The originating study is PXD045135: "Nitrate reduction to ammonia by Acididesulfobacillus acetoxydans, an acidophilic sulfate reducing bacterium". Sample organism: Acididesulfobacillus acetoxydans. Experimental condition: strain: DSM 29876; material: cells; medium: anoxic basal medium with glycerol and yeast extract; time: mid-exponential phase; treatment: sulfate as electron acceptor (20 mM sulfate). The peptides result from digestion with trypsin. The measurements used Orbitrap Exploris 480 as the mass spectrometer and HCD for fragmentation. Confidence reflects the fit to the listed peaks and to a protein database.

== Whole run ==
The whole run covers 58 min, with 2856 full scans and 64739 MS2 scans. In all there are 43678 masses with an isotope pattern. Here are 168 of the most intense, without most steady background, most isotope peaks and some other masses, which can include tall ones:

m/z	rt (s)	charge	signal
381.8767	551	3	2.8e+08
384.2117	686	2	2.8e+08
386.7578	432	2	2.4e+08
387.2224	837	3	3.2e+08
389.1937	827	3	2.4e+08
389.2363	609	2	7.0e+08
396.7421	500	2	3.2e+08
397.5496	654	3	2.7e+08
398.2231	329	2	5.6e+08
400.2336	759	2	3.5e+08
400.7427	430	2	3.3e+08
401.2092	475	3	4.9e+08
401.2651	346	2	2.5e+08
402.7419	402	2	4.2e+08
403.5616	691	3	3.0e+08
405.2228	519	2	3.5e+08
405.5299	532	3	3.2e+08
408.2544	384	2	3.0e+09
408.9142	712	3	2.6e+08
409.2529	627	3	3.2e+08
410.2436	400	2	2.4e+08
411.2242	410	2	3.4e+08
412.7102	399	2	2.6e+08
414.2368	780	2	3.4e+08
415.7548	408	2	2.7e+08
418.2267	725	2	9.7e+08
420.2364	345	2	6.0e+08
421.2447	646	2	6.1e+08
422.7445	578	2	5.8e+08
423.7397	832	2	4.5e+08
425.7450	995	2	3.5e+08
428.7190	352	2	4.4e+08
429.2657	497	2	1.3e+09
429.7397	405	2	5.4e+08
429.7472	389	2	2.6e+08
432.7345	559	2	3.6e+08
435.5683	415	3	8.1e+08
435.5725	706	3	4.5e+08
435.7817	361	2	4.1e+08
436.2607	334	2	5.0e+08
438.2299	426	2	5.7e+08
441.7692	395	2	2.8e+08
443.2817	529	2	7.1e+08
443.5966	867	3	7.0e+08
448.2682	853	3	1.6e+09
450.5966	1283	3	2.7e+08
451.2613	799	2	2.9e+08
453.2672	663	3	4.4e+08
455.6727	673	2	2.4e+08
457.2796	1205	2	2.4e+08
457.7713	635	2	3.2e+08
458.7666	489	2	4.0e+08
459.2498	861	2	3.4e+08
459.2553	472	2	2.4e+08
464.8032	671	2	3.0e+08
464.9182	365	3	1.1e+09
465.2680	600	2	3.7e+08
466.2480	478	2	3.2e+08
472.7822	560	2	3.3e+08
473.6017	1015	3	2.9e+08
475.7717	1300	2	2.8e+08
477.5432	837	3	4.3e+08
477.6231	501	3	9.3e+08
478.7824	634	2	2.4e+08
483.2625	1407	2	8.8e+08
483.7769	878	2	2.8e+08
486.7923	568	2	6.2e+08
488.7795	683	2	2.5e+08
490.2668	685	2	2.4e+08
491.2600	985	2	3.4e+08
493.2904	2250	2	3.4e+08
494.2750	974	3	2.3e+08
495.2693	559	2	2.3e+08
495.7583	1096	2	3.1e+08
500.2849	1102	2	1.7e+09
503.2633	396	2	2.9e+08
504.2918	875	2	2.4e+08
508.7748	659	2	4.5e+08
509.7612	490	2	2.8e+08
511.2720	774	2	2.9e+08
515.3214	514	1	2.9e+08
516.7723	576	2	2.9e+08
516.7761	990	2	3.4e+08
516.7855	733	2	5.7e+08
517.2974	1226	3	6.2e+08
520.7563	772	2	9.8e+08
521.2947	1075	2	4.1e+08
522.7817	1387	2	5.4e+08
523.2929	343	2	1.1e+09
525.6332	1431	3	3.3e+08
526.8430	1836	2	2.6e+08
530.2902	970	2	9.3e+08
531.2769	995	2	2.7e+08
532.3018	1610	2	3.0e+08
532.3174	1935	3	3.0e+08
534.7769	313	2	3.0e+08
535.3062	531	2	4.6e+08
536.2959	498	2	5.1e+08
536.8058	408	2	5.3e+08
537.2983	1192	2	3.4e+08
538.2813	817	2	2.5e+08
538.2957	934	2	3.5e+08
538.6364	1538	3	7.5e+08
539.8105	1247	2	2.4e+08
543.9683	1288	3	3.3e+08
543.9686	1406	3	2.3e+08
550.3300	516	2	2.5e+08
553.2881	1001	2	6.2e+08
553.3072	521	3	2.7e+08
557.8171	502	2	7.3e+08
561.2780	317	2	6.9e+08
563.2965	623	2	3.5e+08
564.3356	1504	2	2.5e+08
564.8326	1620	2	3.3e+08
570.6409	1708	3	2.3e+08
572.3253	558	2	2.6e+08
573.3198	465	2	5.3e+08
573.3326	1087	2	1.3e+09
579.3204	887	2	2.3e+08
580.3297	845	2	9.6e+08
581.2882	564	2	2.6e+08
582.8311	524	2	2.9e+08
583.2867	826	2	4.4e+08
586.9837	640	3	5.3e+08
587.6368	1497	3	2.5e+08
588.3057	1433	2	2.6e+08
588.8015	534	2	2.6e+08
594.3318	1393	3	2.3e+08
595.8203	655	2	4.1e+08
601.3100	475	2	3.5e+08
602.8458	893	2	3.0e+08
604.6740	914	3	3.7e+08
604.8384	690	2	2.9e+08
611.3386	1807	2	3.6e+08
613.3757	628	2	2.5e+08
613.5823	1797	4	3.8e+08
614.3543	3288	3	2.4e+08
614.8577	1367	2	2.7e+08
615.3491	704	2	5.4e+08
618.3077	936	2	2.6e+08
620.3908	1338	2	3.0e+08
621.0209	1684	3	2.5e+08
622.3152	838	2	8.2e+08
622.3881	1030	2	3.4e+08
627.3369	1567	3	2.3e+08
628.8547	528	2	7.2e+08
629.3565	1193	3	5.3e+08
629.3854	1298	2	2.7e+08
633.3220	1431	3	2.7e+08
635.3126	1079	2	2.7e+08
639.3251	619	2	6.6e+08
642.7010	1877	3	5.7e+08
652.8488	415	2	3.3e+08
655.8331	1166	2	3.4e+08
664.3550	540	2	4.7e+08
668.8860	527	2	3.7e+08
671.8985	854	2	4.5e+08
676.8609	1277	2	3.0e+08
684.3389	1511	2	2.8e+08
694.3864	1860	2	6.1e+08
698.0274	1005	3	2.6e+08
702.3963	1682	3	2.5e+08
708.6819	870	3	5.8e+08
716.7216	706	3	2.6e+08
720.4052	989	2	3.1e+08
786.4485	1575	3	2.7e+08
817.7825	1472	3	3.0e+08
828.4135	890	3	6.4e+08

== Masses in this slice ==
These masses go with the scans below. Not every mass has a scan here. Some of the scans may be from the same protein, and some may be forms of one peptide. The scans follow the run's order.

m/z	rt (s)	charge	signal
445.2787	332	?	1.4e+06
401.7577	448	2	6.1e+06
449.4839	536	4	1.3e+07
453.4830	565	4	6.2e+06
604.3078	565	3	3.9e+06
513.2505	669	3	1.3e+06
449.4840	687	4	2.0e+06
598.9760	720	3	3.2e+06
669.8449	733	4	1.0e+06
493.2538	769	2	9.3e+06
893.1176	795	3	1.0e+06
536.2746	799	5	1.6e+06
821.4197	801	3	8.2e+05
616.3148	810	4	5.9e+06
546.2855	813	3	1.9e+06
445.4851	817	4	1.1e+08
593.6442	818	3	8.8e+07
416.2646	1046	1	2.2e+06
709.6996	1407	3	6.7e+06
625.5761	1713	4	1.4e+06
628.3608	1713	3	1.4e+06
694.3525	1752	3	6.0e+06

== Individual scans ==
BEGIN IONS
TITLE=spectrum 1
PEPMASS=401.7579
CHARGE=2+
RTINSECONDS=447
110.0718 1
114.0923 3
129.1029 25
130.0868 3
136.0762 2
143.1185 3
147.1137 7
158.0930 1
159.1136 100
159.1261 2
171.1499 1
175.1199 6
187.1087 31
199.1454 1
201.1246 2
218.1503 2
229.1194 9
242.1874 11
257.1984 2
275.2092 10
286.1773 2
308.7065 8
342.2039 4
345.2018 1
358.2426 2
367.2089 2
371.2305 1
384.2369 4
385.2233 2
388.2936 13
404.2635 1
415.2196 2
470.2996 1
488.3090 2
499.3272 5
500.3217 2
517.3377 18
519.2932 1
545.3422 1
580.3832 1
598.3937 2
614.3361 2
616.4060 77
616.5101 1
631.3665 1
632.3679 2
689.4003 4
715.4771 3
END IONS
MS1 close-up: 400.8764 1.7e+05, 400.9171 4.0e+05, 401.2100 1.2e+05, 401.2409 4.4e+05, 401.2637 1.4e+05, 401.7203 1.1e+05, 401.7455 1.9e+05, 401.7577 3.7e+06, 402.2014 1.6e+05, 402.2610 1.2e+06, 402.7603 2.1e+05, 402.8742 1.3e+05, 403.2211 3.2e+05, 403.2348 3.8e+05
Possible peptides: {"SVVELKK": 0.99}
Source protein: Ribonuclease PH (rph, A0A8S0W1L2)
Matched peaks: y1 (147.1137), y2 (275.2092), y3 (388.2936), y4 (517.3377), y5 (616.4060), y5++ (308.7065), y6 (715.4771), y6++ (358.2426), b2 (187.1087), b3 (286.1773), b4 (415.2196), y1-H2O (129.1029), y1-NH3 (130.0868), y2-H2O (257.1984), y4-H2O (499.3272), y5-H2O (598.3937), a2 (159.1136), internal VV-CO (171.1499), internal VV (199.1454), internal VE-CO (201.1246), internal VE (229.1194), internal LK (242.1874), internal VEL (342.2039), internal ELK (371.2305), internal VELK (470.2996)

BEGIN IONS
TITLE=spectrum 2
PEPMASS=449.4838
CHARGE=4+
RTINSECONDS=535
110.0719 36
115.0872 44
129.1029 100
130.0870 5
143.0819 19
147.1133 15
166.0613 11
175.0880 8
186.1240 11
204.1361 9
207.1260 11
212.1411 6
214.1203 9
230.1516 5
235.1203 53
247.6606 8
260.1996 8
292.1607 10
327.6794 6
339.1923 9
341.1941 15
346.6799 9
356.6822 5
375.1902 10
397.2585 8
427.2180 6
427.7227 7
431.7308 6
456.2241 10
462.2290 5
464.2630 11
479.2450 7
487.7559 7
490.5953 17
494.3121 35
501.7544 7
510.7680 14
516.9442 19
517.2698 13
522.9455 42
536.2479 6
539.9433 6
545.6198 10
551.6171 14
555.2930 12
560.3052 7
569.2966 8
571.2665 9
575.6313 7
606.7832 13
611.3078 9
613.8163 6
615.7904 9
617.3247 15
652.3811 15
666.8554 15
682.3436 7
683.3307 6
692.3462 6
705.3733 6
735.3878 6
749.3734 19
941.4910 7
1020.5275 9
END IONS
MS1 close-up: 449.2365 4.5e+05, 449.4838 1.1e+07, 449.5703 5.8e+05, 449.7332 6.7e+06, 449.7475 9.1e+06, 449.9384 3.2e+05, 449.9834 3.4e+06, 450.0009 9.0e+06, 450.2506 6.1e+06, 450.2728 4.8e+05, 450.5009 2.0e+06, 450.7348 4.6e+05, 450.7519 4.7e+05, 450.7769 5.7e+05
Possible peptides: {"AAGYRPHTSW(ox)SAPHIK": 0.70}
Source protein: NarG-like domain protein (DEACI_2850, A0A8S0XYH1), if the peptide is right
Matched peaks: y1 (147.1133), y2 (260.1996), y3 (397.2585), y4 (494.3121), y4++ (247.6606), y6 (652.3811), y8 (941.4910), y14+++ (551.6171), b2 (143.0819), b8++ (427.7227), b11++ (615.7904), y1-H2O (129.1029), y1-NH3 (130.0870), b9-H2O++ (462.2290), b11-H2O++ (606.7832), a2 (115.0872), immonium H (110.0719)

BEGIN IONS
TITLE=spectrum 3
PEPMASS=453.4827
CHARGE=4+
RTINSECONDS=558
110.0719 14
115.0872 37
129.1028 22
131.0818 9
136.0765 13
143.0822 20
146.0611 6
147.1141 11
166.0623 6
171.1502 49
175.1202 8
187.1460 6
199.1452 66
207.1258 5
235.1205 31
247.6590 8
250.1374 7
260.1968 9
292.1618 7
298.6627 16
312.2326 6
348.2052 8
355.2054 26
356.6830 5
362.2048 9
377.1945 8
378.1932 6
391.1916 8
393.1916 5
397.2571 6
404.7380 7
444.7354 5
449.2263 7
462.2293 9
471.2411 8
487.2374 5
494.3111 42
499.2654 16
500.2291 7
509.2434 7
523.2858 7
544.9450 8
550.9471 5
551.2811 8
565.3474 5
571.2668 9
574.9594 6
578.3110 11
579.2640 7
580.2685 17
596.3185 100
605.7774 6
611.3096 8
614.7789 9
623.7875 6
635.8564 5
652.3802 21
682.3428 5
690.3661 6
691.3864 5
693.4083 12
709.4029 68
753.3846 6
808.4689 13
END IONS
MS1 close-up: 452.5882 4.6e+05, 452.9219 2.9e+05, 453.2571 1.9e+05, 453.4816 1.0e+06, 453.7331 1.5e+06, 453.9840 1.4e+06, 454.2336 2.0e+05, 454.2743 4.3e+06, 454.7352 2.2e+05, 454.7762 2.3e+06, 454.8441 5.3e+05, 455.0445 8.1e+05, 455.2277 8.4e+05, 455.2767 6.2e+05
Possible peptides: {"AAGYRPHTSW(diox)SAPHIK": 0.85}
Source protein: NarG-like domain protein (DEACI_2850, A0A8S0XYH1)
Matched peaks: y1 (147.1141), y2 (260.1968), y3 (397.2571), y4 (494.3111), y4++ (247.6590), y5 (565.3474), y6 (652.3802), b2 (143.0822), b7 (753.3846), b7++ (377.1945), b10++ (580.2685), b11++ (623.7875), y1-H2O (129.1028), b9-H2O++ (462.2293), b10-H2O++ (571.2668), b11-H2O++ (614.7789), a2 (115.0872), precursor-NH3++++ (449.2263), internal PHI (348.2052), internal SAPH (393.1916), immonium H (110.0719), immonium Y (136.0765)

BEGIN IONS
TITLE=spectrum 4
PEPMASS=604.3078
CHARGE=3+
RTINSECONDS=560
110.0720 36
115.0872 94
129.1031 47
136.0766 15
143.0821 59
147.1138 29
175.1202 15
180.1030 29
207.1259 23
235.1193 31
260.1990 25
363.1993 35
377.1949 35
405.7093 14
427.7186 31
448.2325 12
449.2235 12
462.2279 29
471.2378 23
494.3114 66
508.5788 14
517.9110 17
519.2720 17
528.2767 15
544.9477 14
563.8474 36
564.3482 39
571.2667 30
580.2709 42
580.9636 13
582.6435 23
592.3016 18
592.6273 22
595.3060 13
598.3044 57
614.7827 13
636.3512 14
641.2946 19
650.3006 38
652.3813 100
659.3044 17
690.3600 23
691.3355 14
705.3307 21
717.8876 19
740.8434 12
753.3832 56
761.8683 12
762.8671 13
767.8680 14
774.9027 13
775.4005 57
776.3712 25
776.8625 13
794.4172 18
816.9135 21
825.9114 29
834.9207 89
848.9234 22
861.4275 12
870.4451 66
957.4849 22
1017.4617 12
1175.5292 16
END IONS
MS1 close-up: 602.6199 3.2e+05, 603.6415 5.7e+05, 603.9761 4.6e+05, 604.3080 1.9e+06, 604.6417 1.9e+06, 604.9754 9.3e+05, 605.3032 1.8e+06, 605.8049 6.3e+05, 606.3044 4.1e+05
Same neutral mass as scan 3, in a different charge state and at about the same time. The peaks in common include that scan's b2, b7, b7++, b10++, y1, y2, y4 and y6.
Possible peptides: {"AAGYRPHTSW(diox)SAPHIK": 0.90}
Source protein: NarG-like domain protein (DEACI_2850, A0A8S0XYH1)
Matched peaks: y1 (147.1138), y2 (260.1990), y4 (494.3114), y6 (652.3813), y7 (870.4451), y8 (957.4849), y10++ (598.3044), y14++ (834.9207), b2 (143.0821), b5 (519.2720), b7 (753.3832), b7++ (377.1949), b8++ (427.7186), b9++ (471.2378), b10++ (580.2709), b12++ (659.3044), b14++ (776.3712), y1-H2O (129.1031), y14-H2O++ (825.9114), y15-H2O++ (861.4275), b9-H2O++ (462.2279), b10-H2O++ (571.2667), b11-H2O++ (614.7827), b12-H2O++ (650.3006), a2 (115.0872), internal PH-CO (207.1259), internal PH (235.1193), internal AGYR (448.2325), immonium H (110.0720), immonium Y (136.0766)

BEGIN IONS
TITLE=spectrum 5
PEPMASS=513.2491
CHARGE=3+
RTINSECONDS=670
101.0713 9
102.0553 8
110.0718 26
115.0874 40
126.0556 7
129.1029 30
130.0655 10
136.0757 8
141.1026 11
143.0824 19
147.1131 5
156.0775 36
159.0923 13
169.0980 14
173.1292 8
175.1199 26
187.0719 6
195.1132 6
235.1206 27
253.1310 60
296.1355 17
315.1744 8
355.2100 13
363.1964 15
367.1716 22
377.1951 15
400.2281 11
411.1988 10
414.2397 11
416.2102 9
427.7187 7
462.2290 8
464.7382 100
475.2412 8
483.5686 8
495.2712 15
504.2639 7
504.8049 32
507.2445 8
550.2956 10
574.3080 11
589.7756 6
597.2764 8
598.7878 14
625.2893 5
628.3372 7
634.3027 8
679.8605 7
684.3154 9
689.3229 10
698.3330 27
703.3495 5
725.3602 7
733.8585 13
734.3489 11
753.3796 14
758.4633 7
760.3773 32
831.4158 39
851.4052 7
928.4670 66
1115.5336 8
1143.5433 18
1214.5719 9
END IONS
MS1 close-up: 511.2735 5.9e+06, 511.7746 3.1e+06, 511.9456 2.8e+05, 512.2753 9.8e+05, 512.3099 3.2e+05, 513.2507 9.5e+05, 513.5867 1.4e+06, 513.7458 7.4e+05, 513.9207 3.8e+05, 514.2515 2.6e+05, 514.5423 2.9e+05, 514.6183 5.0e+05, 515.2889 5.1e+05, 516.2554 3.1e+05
Relative to scan 4, this peptide measures about 273.18 Da lighter. The peaks in common include that scan's b2, b7, b7++ and b8++. Shifted by that mass, divided by the ion's charge: that scan's y7 to 597.2764 (y5 here), y8 to 684.3154 (y6 here), y14++ to 698.3330 (y12++ here).
Possible peptides: {"AAGYRPHTSWSAPH": 0.99}
Source protein: NarG-like domain protein (DEACI_2850, A0A8S0XYH1)
Matched peaks: y1 (156.0775), y2 (253.1310), y4 (411.1988), y5 (597.2764), y6 (684.3154), y12++ (698.3330), y13++ (733.8585), b2 (143.0824), b7 (753.3796), b7++ (377.1951), b8++ (427.7187), b11 (1214.5719), y2-H2O (235.1206), y12-H2O++ (689.3229), b9-H2O++ (462.2290), b11-H2O++ (598.7878), b12-H2O++ (634.3027), a2 (115.0874), precursor-H2O+++ (507.2445), immonium H (110.0718), immonium Y (136.0757), immonium W (159.0923)

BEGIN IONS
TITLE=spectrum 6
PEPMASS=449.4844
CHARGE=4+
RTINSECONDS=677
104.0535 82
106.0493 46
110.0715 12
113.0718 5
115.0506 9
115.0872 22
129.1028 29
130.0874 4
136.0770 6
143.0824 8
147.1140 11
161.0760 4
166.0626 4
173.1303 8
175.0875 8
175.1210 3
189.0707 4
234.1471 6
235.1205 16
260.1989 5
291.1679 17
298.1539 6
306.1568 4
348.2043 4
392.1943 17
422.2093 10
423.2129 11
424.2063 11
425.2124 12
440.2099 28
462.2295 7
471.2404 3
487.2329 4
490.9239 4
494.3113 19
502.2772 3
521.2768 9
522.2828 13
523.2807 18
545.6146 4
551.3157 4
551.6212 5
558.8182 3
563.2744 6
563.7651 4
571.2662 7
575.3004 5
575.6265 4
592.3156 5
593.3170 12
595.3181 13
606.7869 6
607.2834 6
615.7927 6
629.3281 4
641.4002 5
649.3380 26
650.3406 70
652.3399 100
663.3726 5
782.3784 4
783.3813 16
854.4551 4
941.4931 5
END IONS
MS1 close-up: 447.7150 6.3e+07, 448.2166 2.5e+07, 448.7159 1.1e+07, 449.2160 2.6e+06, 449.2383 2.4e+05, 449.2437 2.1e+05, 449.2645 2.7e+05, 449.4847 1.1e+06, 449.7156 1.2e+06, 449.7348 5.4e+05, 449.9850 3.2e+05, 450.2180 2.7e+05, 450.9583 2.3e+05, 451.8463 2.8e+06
Compared with scan 4, the neutral mass is about 15.99 Da lighter. The peaks in common include scan 4's b2, b9++, y1, y2 and y4. Shifted by that mass: scan 4's y7 to 854.4551, y8 to 941.4931.
Possible peptides: {"AAGYRPHTSW(ox)SAPHIK": 0.70}
Source protein: NarG-like domain protein (DEACI_2850, A0A8S0XYH1), if the peptide is right
Matched peaks: y1 (147.1140), y2 (260.1989), y4 (494.3113), y7 (854.4551), y8 (941.4931), y14+++ (551.6212), y15+++ (575.3004), b2 (143.0824), b9++ (471.2404), b11++ (615.7927), y1-H2O (129.1028), y1-NH3 (130.0874), b9-H2O++ (462.2295), b10-H2O++ (563.2744), b10-NH3++ (563.7651), b11-H2O++ (606.7869), b11-NH3++ (607.2834), a2 (115.0872), immonium H (110.0715), immonium Y (136.0770)

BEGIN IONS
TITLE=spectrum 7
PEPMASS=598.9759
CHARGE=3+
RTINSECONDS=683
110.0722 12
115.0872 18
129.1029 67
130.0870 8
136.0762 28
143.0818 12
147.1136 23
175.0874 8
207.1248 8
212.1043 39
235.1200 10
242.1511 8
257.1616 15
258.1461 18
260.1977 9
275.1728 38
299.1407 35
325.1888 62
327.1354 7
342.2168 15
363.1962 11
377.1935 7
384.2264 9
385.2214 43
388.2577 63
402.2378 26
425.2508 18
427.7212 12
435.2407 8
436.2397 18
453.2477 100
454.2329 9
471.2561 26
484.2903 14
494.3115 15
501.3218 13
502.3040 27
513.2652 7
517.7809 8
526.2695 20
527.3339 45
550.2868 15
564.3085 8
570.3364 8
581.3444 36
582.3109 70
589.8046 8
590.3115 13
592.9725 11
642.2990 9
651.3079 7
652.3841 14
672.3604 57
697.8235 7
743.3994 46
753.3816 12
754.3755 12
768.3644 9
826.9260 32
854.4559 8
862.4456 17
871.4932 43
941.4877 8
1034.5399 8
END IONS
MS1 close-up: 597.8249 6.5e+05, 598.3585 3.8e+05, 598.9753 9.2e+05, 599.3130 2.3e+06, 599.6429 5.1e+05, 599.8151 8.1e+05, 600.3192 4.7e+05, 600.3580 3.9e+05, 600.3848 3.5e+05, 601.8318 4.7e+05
Against scan 4, this peptide measures about 16.00 Da lighter. Recurring here: scan 4's b2, b7, b7++, b8++, y1, y2, y4 and y6. Moved by the same mass, divided by the ion's charge: that scan's b12++ to 651.3079, b14++ to 768.3644, y7 to 854.4559, y8 to 941.4877, y14++ to 826.9260.
Possible peptides: {"AAGYRPHTSW(ox)SAPHIK": 0.75}
Source protein: NarG-like domain protein (DEACI_2850, A0A8S0XYH1), if the peptide is right
Matched peaks: y1 (147.1136), y2 (260.1977), y4 (494.3115), y6 (652.3841), y7 (854.4559), y8 (941.4877), y14++ (826.9260), y15++ (862.4456), b2 (143.0818), b7 (753.3816), b7++ (377.1935), b8++ (427.7212), b12++ (651.3079), b14++ (768.3644), y1-H2O (129.1029), y1-NH3 (130.0870), y9-NH3++ (513.2652), b12-H2O++ (642.2990), a2 (115.0872), precursor-H2O+++ (592.9725), immonium H (110.0722), immonium Y (136.0762)

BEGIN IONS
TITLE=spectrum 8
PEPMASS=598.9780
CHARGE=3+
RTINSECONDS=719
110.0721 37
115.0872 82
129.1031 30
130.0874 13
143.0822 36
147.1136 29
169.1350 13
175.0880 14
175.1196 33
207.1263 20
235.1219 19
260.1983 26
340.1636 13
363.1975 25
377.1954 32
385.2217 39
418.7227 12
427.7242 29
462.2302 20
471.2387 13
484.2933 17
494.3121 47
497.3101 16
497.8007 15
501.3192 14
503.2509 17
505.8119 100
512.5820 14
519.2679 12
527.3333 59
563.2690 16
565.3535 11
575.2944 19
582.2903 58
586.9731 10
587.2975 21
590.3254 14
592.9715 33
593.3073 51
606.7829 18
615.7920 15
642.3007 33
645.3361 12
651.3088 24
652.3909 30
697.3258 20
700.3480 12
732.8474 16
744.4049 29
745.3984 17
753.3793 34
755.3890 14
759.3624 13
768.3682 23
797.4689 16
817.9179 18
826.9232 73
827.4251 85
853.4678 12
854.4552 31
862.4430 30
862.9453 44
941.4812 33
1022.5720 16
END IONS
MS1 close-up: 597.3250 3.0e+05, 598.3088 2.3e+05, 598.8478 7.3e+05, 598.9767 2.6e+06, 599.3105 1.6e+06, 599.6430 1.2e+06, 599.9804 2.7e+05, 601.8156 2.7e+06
Compared with scan 4, this peptide measures about 15.99 Da lighter. The peaks in common include that scan's b7, b7++, b8++, b9++, y1, y2, y4 and y6. Shifted by that mass, divided by the ion's charge: scan 4's b12++ to 651.3088, b14++ to 768.3682, y7 to 854.4552, y8 to 941.4812, y14++ to 826.9232.
Possible peptides: {"AAGYRPHTSW(ox)SAPHIK": 0.75}
Source protein: NarG-like domain protein (DEACI_2850, A0A8S0XYH1), if the peptide is right
Matched peaks: y1 (147.1136), y2 (260.1983), y4 (494.3121), y5 (565.3535), y6 (652.3909), y7 (854.4552), y8 (941.4812), y14++ (826.9232), y15++ (862.4430), y15+++ (575.2944), b2 (143.0822), b5 (519.2679), b7 (753.3793), b7++ (377.1954), b8++ (427.7242), b9++ (471.2387), b11++ (615.7920), b12++ (651.3088), b14++ (768.3682), y1-H2O (129.1031), y1-NH3 (130.0874), y7-H2O++ (418.7227), y14-H2O++ (817.9179), b9-H2O++ (462.2302), b10-H2O++ (563.2690), b11-H2O++ (606.7829), b12-H2O++ (642.3007), b14-H2O++ (759.3624), a2 (115.0872), precursor-H2O+++ (592.9715), precursor-NH3+++ (593.3073), internal PH-CO (207.1263), internal PH (235.1219), immonium H (110.0721), y14++ 13C (827.4251), y15++ 13C (862.9453)

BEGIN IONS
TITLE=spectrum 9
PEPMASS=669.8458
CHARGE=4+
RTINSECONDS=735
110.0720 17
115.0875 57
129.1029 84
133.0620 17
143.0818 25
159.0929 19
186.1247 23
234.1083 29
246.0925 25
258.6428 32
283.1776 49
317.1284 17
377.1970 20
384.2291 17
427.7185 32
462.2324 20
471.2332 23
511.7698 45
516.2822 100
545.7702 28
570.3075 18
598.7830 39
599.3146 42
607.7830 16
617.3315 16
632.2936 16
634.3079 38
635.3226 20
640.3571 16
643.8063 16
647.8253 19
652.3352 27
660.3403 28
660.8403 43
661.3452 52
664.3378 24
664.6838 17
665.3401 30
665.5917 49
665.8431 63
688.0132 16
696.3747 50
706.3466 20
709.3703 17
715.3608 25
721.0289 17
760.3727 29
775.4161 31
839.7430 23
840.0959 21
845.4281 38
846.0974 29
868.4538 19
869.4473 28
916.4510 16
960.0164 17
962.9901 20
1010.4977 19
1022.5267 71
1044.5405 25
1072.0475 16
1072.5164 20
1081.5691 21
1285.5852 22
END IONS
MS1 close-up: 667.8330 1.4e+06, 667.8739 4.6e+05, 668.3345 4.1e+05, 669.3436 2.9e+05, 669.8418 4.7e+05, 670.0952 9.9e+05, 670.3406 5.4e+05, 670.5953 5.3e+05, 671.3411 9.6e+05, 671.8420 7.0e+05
Compared with scan 5, the neutral mass is about 1138.63 Da heavier. Recurring here: scan 5's b2, b7++ and b8++.
Possible peptides: {"AAGYRPHTSWSAPHIKGNGATPGKTN": 0.99}
Source protein: NarG-like domain protein (DEACI_2850, A0A8S0XYH1)
Matched peaks: y1 (133.0620), y2 (234.1083), y5 (516.2822), y5++ (258.6428), y6 (617.3315), y10 (916.4510), y11 (1044.5405), y14++ (696.3747), y16++ (775.4161), y17++ (868.4538), y24+++ (845.4281), b2 (143.0818), b7++ (377.1970), b8++ (427.7185), b9++ (471.2332), b11++ (607.7830), b12 (1285.5852), b14++ (760.3727), b21+++ (721.0289), y6-H2O (599.3146), y12-H2O++ (570.3075), b9-H2O++ (462.2324), b11-H2O++ (598.7830), b12-H2O++ (634.3079), b21-H2O++ (1072.0475), b21-NH3++ (1072.5164), a2 (115.0875), precursor-H2O++++ (665.3401), precursor-NH3++++ (665.5917), internal KG (186.1247), internal PGK (283.1776), immonium H (110.0720), immonium W (159.0929), precursor-NH3++++ 13C (665.8431)

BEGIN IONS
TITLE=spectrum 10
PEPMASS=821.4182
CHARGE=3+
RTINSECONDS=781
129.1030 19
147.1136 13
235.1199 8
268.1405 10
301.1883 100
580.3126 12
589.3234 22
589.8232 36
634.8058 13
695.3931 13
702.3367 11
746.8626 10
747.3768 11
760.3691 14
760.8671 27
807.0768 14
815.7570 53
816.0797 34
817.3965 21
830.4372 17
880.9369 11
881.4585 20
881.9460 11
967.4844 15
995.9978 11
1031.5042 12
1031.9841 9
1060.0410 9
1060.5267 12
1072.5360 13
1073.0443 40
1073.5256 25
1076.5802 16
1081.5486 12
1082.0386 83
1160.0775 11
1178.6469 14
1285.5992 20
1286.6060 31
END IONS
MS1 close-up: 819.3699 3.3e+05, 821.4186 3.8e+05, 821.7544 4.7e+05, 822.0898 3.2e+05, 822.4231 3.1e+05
Relative to scan 9, this peptide measures about 214.12 Da lighter. Shared peaks include scan 9's b12 and b14++. Moved by the same mass, divided by the ion's charge: scan 9's y10 to 702.3367 (y8 here), y11 to 830.4372 (y9 here), y14++ to 589.3234 (y12++ here).
Possible peptides: {"AAGYRPHTSWSAPHIKGN(deam)GATPGK": 0.80}
Source protein: NarG-like domain protein (DEACI_2850, A0A8S0XYH1), if the peptide is right
Matched peaks: y1 (147.1136), y3 (301.1883), y8 (702.3367), y9 (830.4372), y12++ (589.3234), b12 (1285.5992), b14++ (760.3691), b16++ (880.9369), b21++ (1081.5486), y1-H2O (129.1030), y12-H2O++ (580.3126), b12-NH3++ (634.8058), b21-H2O++ (1072.5360), b12 13C (1286.6060)

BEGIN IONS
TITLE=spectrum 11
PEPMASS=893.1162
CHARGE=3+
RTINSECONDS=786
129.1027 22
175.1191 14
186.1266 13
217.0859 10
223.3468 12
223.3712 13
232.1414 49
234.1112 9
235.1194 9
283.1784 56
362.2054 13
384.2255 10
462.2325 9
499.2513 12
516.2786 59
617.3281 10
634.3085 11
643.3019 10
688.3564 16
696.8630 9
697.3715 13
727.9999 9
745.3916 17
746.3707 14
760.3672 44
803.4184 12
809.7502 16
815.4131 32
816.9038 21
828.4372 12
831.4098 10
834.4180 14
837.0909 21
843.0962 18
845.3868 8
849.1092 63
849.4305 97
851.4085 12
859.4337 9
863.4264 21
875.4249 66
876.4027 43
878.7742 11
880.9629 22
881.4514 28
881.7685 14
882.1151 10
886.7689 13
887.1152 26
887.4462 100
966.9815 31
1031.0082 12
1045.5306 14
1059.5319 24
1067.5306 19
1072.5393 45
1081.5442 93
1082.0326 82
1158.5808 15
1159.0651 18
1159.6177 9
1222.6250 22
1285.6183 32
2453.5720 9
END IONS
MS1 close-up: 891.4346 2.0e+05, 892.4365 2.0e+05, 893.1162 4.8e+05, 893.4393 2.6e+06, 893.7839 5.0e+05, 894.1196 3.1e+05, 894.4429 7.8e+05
Relative to scan 9, this peptide measures about 0.97 Da heavier. Recurring here: that scan's b14++, y2, y5 and y6. Moved by the same mass, divided by the ion's charge: that scan's y11 to 1045.5306, y14++ to 696.8630.
Possible peptides: {"AAGYRPHTSWSAPHIKGN(deam)GATPGKTN": 0.75}
Source protein: NarG-like domain protein (DEACI_2850, A0A8S0XYH1), if the peptide is right
Matched peaks: y2 (234.1112), y3 (362.2054), y5 (516.2786), y6 (617.3281), y7 (688.3564), y8 (745.3916), y11 (1045.5306), y14++ (696.8630), b12 (1285.6183), b12++ (643.3019), b14++ (760.3672), b15++ (816.9038), b16++ (880.9629), b18++ (966.9815), b20++ (1031.0082), b21++ (1081.5442), b23++ (1158.5808), b24++ (1222.6250), y2-NH3 (217.0859), y5-NH3 (499.2513), b9-H2O++ (462.2325), b12-H2O++ (634.3085), b21-H2O++ (1072.5393), precursor-H2O+++ (887.1152), precursor-NH3+++ (887.4462), internal KG (186.1266), internal PH (235.1194), internal PGK (283.1784), internal TPGK (384.2255)

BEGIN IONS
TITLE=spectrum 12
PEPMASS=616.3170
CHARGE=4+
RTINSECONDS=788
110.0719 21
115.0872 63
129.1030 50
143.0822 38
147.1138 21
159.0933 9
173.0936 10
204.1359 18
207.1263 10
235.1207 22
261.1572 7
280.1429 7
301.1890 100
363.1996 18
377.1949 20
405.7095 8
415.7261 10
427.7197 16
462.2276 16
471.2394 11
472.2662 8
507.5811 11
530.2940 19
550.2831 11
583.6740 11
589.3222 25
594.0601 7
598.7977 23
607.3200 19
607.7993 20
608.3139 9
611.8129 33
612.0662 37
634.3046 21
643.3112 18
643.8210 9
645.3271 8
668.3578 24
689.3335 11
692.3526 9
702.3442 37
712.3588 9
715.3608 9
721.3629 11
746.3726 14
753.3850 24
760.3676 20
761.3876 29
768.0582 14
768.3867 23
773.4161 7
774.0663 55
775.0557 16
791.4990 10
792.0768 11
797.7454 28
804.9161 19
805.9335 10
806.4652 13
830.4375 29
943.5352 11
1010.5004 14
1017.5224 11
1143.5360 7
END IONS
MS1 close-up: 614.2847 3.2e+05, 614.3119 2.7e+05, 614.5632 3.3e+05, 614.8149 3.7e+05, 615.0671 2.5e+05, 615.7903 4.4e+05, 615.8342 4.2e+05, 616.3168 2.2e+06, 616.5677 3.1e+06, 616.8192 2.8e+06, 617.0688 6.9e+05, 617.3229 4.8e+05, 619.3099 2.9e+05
Against scan 9, this peptide measures about 214.12 Da lighter. Recurring here: that scan's b2, b7++, b8++, b9++ and b14++. Shifted by that mass, divided by the ion's charge: scan 9's y10 to 702.3442 (y8 here), y11 to 830.4375 (y9 here), y14++ to 589.3222 (y12++ here), y16++ to 668.3578 (y14++ here), y17++ to 761.3876 (y15++ here).
Possible peptides: {"AAGYRPHTSWSAPHIKGN(deam)GATPGK": 0.98}
Source protein: NarG-like domain protein (DEACI_2850, A0A8S0XYH1)
Matched peaks: y1 (147.1138), y2 (204.1359), y3 (301.1890), y6 (530.2940), y7 (645.3271), y8 (702.3442), y9 (830.4375), y9++ (415.7261), y10 (943.5352), y10++ (472.2662), y12++ (589.3222), y14++ (668.3578), y15++ (761.3876), y16++ (804.9161), y22+++ (774.0663), y23+++ (797.7454), b2 (143.0822), b7 (753.3850), b7++ (377.1949), b8++ (427.7197), b9++ (471.2394), b11++ (607.7993), b12++ (643.3112), b14++ (760.3676), b21+++ (721.3629), y1-H2O (129.1030), b9-H2O++ (462.2276), b12-H2O++ (634.3046), a2 (115.0872), precursor-H2O++++ (611.8129), precursor-NH3++++ (612.0662), internal AT (173.0936), internal PH-CO (207.1263), internal PH (235.1207), immonium H (110.0719), immonium W (159.0933)

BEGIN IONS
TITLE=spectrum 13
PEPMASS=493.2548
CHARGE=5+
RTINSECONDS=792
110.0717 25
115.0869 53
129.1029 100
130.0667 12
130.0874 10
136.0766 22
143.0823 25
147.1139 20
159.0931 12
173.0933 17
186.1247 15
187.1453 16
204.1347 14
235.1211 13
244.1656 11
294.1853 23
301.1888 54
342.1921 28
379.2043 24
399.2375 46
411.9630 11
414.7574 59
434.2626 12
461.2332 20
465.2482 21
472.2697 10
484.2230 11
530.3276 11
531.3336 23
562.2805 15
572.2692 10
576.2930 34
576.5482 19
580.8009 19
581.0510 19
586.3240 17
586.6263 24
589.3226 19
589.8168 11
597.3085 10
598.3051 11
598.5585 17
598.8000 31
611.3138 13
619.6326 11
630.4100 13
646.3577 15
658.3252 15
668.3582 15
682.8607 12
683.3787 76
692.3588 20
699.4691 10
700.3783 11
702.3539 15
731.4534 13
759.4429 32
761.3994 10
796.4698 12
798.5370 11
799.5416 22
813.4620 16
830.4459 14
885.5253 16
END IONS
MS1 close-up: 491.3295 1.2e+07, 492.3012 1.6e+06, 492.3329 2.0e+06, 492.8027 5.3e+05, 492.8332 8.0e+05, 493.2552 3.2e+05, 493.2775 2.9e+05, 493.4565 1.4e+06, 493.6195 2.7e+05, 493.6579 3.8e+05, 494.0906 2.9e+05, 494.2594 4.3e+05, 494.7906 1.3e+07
Same neutral mass as scan 12, at another charge and at about the same time. The peaks in common include scan 12's y1, y2, y3, y9, y10++, y12++, y14++ and y15++.
Possible peptides: {"AAGYRPHTSWSAPHIKGN(deam)GATPGK": 0.80}
Source protein: NarG-like domain protein (DEACI_2850, A0A8S0XYH1), if the peptide is right
Matched peaks: y1 (147.1139), y2 (204.1347), y3 (301.1888), y9 (830.4459), y10++ (472.2697), y12++ (589.3226), y14++ (668.3582), y15++ (761.3994), b2 (143.0823), y1-H2O (129.1029), y1-NH3 (130.0874), y2-H2O (186.1247), a2 (115.0869), immonium H (110.0717), immonium Y (136.0766), immonium W (159.0931)

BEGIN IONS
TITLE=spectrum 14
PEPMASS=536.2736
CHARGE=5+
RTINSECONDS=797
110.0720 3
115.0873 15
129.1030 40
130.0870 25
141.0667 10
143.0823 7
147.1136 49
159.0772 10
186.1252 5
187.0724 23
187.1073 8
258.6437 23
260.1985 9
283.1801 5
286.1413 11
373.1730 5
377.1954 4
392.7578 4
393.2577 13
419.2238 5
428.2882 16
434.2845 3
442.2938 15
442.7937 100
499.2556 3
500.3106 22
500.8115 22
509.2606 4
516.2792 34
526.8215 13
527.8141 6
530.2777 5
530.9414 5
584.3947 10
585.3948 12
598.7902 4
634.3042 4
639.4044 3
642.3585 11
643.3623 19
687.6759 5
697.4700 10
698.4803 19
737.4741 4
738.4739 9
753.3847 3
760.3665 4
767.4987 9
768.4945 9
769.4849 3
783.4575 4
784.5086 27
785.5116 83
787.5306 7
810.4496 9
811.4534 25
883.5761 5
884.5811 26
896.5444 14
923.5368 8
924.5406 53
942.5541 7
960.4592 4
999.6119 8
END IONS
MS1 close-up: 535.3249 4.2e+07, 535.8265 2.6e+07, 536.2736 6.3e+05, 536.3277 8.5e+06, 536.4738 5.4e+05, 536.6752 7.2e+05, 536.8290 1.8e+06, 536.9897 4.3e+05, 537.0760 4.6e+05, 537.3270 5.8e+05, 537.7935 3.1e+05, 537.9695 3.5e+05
Relative to scan 9, this peptide measures about 0.98 Da heavier. The peaks in common include scan 9's b2, b7++, b14++, y5 and y5++.
Possible peptides: {"AAGYRPHTSWSAPHIKGN(deam)GATPGKTN": 0.60}
Source protein: NarG-like domain protein (DEACI_2850, A0A8S0XYH1), if the peptide is right
Matched peaks: y4 (419.2238), y5 (516.2792), y5++ (258.6437), b2 (143.0823), b7 (753.3847), b7++ (377.1954), b14++ (760.3665), b20+++ (687.6759), y5-NH3 (499.2556), b11-H2O++ (598.7902), b12-H2O++ (634.3042), a2 (115.0873), immonium H (110.0720)

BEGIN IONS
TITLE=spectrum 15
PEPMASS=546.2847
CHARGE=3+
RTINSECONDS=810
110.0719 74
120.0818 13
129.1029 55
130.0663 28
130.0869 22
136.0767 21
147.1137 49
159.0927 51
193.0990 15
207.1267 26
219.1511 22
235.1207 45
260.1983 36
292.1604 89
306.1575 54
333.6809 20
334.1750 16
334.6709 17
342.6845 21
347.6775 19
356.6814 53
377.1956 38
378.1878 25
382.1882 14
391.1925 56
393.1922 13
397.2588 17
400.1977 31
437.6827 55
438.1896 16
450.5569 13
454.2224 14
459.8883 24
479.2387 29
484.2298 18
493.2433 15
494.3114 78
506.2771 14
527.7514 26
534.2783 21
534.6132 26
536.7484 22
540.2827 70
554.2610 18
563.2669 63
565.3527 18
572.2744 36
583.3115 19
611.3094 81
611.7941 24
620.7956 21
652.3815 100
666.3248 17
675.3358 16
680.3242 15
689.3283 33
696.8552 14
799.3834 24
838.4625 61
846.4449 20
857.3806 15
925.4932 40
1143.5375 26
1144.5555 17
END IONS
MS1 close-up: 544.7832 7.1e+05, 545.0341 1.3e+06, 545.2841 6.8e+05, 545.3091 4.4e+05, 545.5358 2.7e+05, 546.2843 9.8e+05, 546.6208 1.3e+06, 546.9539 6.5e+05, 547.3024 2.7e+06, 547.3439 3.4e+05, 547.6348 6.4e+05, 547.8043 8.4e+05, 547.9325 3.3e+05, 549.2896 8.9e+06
Relative to scan 4, the neutral mass is about 174.07 Da lighter. Recurring here: scan 4's y1, y2, y4 and y6. Moved by the same mass, divided by the ion's charge: that scan's b10++ to 493.2433 (b8++ here), b12++ to 572.2744 (b10++ here), b14++ to 689.3283 (b12++ here).
Possible peptides: {"GYRPHTSWSAPHIK": 0.99}
Source protein: NarG-like domain protein (DEACI_2850, A0A8S0XYH1)
Matched peaks: y1 (147.1137), y2 (260.1983), y3 (397.2588), y4 (494.3114), y5 (565.3527), y6 (652.3815), y7 (838.4625), y8 (925.4932), b3 (377.1956), b5 (611.3094), b5++ (306.1575), b6++ (356.6814), b7 (799.3834), b7++ (400.1977), b8++ (493.2433), b9++ (536.7484), b10 (1143.5375), b10++ (572.2744), b11++ (620.7956), b12++ (689.3283), y1-H2O (129.1029), y1-NH3 (130.0869), b6-H2O++ (347.6775), b7-H2O++ (391.1925), b8-H2O++ (484.2298), b9-H2O++ (527.7514), b10-H2O++ (563.2669), b11-H2O++ (611.7941), b12-H2O++ (680.3242), a2 (193.0990), a5 (583.3115), precursor-H2O+++ (540.2827), internal PH-CO (207.1267), internal PH (235.1207), internal SAPH (393.1922), immonium H (110.0719), immonium Y (136.0767), immonium W (159.0927)

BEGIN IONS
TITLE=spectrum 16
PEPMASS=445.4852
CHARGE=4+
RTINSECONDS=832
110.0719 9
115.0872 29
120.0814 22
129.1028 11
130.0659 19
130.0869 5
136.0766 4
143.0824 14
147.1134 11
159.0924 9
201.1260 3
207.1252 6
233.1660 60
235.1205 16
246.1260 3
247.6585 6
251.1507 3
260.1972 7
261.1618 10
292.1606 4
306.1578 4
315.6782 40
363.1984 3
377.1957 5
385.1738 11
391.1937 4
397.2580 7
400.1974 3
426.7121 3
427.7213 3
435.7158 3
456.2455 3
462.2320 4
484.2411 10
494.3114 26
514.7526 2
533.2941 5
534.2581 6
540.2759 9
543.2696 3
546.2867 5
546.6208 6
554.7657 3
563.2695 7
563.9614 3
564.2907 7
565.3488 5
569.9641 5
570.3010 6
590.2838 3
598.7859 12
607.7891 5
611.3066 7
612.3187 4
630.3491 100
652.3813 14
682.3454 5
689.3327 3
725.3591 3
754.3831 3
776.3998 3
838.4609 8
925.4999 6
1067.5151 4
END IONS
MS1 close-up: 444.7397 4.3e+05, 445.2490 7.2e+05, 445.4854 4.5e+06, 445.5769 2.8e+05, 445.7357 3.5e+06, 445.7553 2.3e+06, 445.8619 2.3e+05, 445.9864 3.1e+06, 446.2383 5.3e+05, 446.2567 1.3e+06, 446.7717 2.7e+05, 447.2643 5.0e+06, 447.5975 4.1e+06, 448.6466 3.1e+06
Compared with scan 4, this peptide measures about 31.99 Da lighter. The peaks in common include scan 4's b2, b7++, b8++, y1, y2, y4 and y6. Moved by the same mass: that scan's y7 to 838.4609, y8 to 925.4999.
Possible peptides: {"AAGYRPHTSWSAPHIK": 0.99}
Source protein: NarG-like domain protein (DEACI_2850, A0A8S0XYH1)
Matched peaks: y1 (147.1134), y2 (260.1972), y3 (397.2580), y4 (494.3114), y4++ (247.6585), y5 (565.3488), y6 (652.3813), y7 (838.4609), y8 (925.4999), y14+++ (546.2867), y15+++ (569.9641), b2 (143.0824), b7++ (377.1957), b8++ (427.7213), b11++ (607.7891), y1-H2O (129.1028), y1-NH3 (130.0869), b9-H2O++ (462.2320), b11-H2O++ (598.7859), a2 (115.0872), internal APH (306.1578), immonium H (110.0719), immonium Y (136.0766), immonium W (159.0924), y14+++ 13C (546.6208), y15+++ 13C (570.3010)

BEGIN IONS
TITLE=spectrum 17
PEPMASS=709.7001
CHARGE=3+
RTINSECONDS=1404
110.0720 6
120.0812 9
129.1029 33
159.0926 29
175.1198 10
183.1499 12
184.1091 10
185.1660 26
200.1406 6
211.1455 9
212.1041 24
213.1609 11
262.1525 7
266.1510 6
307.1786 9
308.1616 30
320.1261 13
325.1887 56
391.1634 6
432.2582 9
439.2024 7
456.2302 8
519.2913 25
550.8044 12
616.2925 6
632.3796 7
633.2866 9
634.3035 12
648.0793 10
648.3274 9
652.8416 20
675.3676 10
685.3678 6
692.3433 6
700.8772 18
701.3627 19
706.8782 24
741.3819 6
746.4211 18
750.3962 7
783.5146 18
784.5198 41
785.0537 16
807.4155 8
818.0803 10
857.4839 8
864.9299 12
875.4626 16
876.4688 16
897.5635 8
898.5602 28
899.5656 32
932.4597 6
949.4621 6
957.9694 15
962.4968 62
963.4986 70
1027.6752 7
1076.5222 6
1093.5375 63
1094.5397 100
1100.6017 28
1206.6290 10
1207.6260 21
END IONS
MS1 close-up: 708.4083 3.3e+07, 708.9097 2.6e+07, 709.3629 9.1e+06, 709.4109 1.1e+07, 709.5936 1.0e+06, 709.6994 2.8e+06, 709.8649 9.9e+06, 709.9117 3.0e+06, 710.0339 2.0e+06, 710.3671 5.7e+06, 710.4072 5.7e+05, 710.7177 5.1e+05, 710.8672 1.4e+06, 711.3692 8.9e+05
Possible peptides: {"VLWDNSPNTPGSAIGKDVEK": 0.90}
Source protein: NarG-like domain protein (DEACI_2850, A0A8S0XYH1)
Matched peaks: y6 (675.3676), y11 (1100.6017), y11++ (550.8044), y14++ (706.8782), y15++ (750.3962), y16++ (807.4155), y17++ (864.9299), y18++ (957.9694), b2 (213.1609), y1-H2O (129.1029), y15-H2O++ (741.3819), y18-NH3++ (949.4621), a2 (185.1660), immonium W (159.0926)
Probably co-isolated: NPIMSENISGLSR, 2+, precursor 709.36. Ions: y1 (175.1198), b2 (212.1041), y2 (262.1525), b3 (325.1887), y4 (432.2582), b4 (456.2302), y5 (519.2913), y6 (632.3796), y7 (746.4211), y8 (875.4626), y9 (962.4968), y10 (1093.5375), y11 (1206.6290)

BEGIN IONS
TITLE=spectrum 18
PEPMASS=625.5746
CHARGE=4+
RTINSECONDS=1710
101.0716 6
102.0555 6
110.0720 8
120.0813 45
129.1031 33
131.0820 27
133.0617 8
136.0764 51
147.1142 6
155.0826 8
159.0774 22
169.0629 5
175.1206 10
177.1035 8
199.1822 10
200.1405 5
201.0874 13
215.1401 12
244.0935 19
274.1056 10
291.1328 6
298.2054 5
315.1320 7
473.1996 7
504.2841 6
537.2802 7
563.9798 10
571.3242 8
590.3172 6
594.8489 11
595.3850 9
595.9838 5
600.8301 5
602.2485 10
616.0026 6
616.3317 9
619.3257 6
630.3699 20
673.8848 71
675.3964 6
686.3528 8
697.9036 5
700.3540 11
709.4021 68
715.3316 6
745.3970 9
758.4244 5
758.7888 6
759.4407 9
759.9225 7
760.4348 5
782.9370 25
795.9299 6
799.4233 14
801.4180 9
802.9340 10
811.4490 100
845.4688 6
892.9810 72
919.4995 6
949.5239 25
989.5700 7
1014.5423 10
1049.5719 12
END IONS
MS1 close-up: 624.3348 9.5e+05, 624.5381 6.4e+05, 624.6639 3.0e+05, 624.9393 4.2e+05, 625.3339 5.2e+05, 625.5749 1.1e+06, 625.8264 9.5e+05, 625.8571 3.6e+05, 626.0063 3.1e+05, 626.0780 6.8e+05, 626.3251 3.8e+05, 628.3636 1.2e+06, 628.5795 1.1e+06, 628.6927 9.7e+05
Possible peptides: {"SADQAEIYGFASALRPEQKYVR": 0.99}
Source protein: Protein FdrA (DEACI_1599, A0A8S0XB95)
Matched peaks: y1 (175.1206), y7 (919.4995), y9++ (594.8489), y10++ (630.3699), y11++ (673.8848), y12++ (709.4021), y13++ (782.9370), y14++ (811.4490), y15++ (892.9810), y16++ (949.5239), y18++ (1049.5719), b2 (159.0774), b3 (274.1056), b5 (473.1996), b6 (602.2485), b7 (715.3316), y14-NH3++ (802.9340), a2 (131.0820), internal AE (201.0874), internal DQ (244.0935), internal ADQ (315.1320), internal PEQKYV (745.3970), immonium Q (101.0716), immonium E (102.0555), immonium F (120.0813), immonium Y (136.0764)

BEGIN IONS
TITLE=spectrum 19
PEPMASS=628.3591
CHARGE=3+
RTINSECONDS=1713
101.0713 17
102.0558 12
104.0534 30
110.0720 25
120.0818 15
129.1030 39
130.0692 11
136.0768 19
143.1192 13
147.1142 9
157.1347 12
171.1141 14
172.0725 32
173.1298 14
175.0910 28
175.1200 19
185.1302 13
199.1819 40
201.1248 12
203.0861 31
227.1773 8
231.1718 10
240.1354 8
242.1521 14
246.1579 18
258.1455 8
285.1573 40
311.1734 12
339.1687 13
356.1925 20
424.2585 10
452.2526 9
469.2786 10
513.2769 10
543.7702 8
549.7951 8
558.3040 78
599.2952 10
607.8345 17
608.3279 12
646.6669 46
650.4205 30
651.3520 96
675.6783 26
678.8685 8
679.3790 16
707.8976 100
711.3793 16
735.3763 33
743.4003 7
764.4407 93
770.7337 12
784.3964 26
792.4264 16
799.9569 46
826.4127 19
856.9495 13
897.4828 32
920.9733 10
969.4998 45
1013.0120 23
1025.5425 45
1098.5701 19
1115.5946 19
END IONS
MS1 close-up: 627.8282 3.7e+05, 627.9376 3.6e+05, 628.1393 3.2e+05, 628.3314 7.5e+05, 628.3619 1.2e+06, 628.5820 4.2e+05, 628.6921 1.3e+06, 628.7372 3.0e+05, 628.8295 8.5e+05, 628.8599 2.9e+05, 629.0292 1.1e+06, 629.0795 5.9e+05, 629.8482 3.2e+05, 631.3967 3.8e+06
Possible peptides: {"GNLALISVPGVYAPREAR": 0.99}
Source protein: Protein FdrA (DEACI_1599, A0A8S0XB95)
Matched peaks: y1 (175.1200), y2 (246.1579), y10 (1115.5946), y10++ (558.3040), y11++ (607.8345), y12++ (651.3520), y13++ (707.8976), y14++ (764.4407), y15++ (799.9569), b2 (172.0725), b3 (285.1573), b4 (356.1925), b5 (469.2786), y10-NH3 (1098.5701), y10-NH3++ (549.7951), b4-NH3 (339.1687), b5-NH3 (452.2526), internal LA-CO (157.1347), internal IS-CO (173.1298), internal LA (185.1302), internal LI-CO (199.1819), internal IS (201.1248), internal LI (227.1773), immonium E (102.0558), immonium Y (136.0768)

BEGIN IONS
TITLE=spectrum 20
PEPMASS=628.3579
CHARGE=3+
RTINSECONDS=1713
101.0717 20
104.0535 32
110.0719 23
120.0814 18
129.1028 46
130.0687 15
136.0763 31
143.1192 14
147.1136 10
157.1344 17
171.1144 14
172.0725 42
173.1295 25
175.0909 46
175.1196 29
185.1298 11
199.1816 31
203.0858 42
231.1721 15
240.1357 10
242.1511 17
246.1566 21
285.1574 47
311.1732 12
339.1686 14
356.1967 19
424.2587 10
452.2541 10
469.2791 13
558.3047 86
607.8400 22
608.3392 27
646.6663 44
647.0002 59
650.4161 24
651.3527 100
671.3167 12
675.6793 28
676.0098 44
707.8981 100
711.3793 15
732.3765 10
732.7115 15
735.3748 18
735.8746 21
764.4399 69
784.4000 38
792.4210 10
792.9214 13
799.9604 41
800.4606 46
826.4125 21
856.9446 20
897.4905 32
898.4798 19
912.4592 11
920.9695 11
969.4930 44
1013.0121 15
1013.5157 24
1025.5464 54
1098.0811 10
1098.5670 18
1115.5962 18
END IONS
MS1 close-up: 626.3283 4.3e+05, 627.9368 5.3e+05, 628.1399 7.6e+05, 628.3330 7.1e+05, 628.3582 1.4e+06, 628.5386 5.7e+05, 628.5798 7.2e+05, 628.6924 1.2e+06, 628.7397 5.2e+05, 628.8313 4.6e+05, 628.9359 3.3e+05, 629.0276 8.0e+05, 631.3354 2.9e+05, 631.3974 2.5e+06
The same precursor as scan 19 and at about the same time. Shared peaks include that scan's y2, y10, y10++, y11++, y12++, y13++, y14++ and y15++.
Possible peptides: {"GNLALISVPGVYAPREAR": 0.99}
Source protein: Protein FdrA (DEACI_1599, A0A8S0XB95)
Matched peaks: y1 (175.1196), y2 (246.1566), y10 (1115.5962), y10++ (558.3047), y11++ (607.8400), y12++ (651.3527), y13++ (707.8981), y14++ (764.4399), y15++ (799.9604), b2 (172.0725), b3 (285.1574), b4 (356.1967), b5 (469.2791), y10-NH3 (1098.5670), b4-NH3 (339.1686), b5-NH3 (452.2541), immonium Y (136.0763), y11++ 13C (608.3392), y15++ 13C (800.4606)

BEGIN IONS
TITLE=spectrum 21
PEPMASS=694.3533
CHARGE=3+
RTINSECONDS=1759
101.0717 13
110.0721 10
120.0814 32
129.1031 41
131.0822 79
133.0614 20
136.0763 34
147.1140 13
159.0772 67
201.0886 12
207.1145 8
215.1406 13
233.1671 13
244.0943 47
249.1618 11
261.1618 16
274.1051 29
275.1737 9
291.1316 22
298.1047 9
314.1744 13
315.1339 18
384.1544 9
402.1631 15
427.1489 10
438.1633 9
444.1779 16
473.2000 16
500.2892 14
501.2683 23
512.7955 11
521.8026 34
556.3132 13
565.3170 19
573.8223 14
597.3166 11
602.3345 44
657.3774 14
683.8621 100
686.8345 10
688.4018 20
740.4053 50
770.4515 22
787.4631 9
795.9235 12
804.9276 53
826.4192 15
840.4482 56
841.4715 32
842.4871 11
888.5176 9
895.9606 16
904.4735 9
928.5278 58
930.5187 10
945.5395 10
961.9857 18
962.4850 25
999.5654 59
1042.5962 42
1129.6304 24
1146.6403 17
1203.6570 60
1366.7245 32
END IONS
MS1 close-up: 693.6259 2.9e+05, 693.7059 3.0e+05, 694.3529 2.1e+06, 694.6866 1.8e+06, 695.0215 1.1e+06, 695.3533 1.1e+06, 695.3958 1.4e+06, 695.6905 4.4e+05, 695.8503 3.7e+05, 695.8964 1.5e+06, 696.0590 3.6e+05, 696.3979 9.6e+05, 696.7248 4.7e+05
Compared with scan 18, this peptide measures about 418.23 Da lighter. Recurring here: that scan's b2, b3 and b5. Moved by the same mass, divided by the ion's charge: that scan's y7 to 501.2683 (y4 here), y12++ to 500.2892 (y9++ here), y13++ to 573.8223 (y10++ here), y14++ to 602.3345 (y11++ here), y15++ to 683.8621 (y12++ here).
Possible peptides: {"SADQAEIYGFASALRPEQK": 0.99}
Source protein: Protein FdrA (DEACI_1599, A0A8S0XB95)
Matched peaks: y1 (147.1140), y2 (275.1737), y4 (501.2683), y5 (657.3774), y6 (770.4515), y8 (928.5278), y9 (999.5654), y9++ (500.2892), y10 (1146.6403), y10++ (573.8223), y11 (1203.6570), y11++ (602.3345), y12 (1366.7245), y12++ (683.8621), y13++ (740.4053), y14++ (804.9276), y15++ (840.4482), y16++ (904.4735), y17++ (961.9857), b2 (159.0772), b3 (274.1051), b4 (402.1631), b5 (473.2000), y1-H2O (129.1031), y10-NH3++ (565.3170), y14-H2O++ (795.9235), y16-NH3++ (895.9606), b4-H2O (384.1544), a2 (131.0822), internal AE (201.0886), internal DQ (244.0943), internal AEI (314.1744), internal ADQ (315.1339), internal DQAE (444.1779), immonium Q (101.0717), immonium F (120.0814), immonium Y (136.0763), y17++ 13C (962.4850)

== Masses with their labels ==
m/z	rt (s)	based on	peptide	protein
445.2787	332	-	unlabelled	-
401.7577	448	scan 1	SVVELKK	rph
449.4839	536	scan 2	AAGYRPHTSW(ox)SAPHIK (uncertain)	NarG-like domain protein (A0A8S0XYH1), if the peptide is right
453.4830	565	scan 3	AAGYRPHTSW(diox)SAPHIK	NarG-like domain protein (A0A8S0XYH1)
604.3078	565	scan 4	AAGYRPHTSW(diox)SAPHIK	NarG-like domain protein (A0A8S0XYH1)
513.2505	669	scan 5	AAGYRPHTSWSAPH	NarG-like domain protein (A0A8S0XYH1)
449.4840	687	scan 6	AAGYRPHTSW(ox)SAPHIK (uncertain)	NarG-like domain protein (A0A8S0XYH1), if the peptide is right
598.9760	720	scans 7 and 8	AAGYRPHTSW(ox)SAPHIK (uncertain)	NarG-like domain protein (A0A8S0XYH1), if the peptide is right
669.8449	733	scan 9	AAGYRPHTSWSAPHIKGNGATPGKTN	NarG-like domain protein (A0A8S0XYH1)
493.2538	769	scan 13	AAGYRPHTSWSAPHIKGN(deam)GATPGK (uncertain)	NarG-like domain protein (A0A8S0XYH1), if the peptide is right
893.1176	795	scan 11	AAGYRPHTSWSAPHIKGN(deam)GATPGKTN (uncertain)	NarG-like domain protein (A0A8S0XYH1), if the peptide is right
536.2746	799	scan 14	AAGYRPHTSWSAPHIKGN(deam)GATPGKTN (uncertain)	NarG-like domain protein (A0A8S0XYH1), if the peptide is right
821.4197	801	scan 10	AAGYRPHTSWSAPHIKGN(deam)GATPGK (uncertain)	NarG-like domain protein (A0A8S0XYH1), if the peptide is right
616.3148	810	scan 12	AAGYRPHTSWSAPHIKGN(deam)GATPGK	NarG-like domain protein (A0A8S0XYH1)
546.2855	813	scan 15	GYRPHTSWSAPHIK	NarG-like domain protein (A0A8S0XYH1)
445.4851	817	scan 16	AAGYRPHTSWSAPHIK	NarG-like domain protein (A0A8S0XYH1)
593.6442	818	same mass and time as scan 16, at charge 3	AAGYRPHTSWSAPHIK	NarG-like domain protein (A0A8S0XYH1)
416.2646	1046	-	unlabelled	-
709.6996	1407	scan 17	VLWDNSPNTPGSAIGKDVEK	NarG-like domain protein (A0A8S0XYH1)
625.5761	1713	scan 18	SADQAEIYGFASALRPEQKYVR	Protein FdrA (A0A8S0XB95)
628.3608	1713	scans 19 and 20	GNLALISVPGVYAPREAR	Protein FdrA (A0A8S0XB95)
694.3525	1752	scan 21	SADQAEIYGFASALRPEQK	Protein FdrA (A0A8S0XB95)

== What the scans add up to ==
- Scans 3, 4, 5, 9, 12, 15, 16 and 17: 6 peptides of NarG-like domain protein (DEACI_2850, A0A8S0XYH1). These scans cover residues 254-299 of its 299 residues. Scans 2, 6, 7, 8, 10, 11, 13 and 14 may belong here too.
- Scans 18, 19, 20 and 21: 3 peptides of Protein FdrA (DEACI_1599, A0A8S0XB95). These scans cover residues 113-130 and 320-341 of its 516 residues.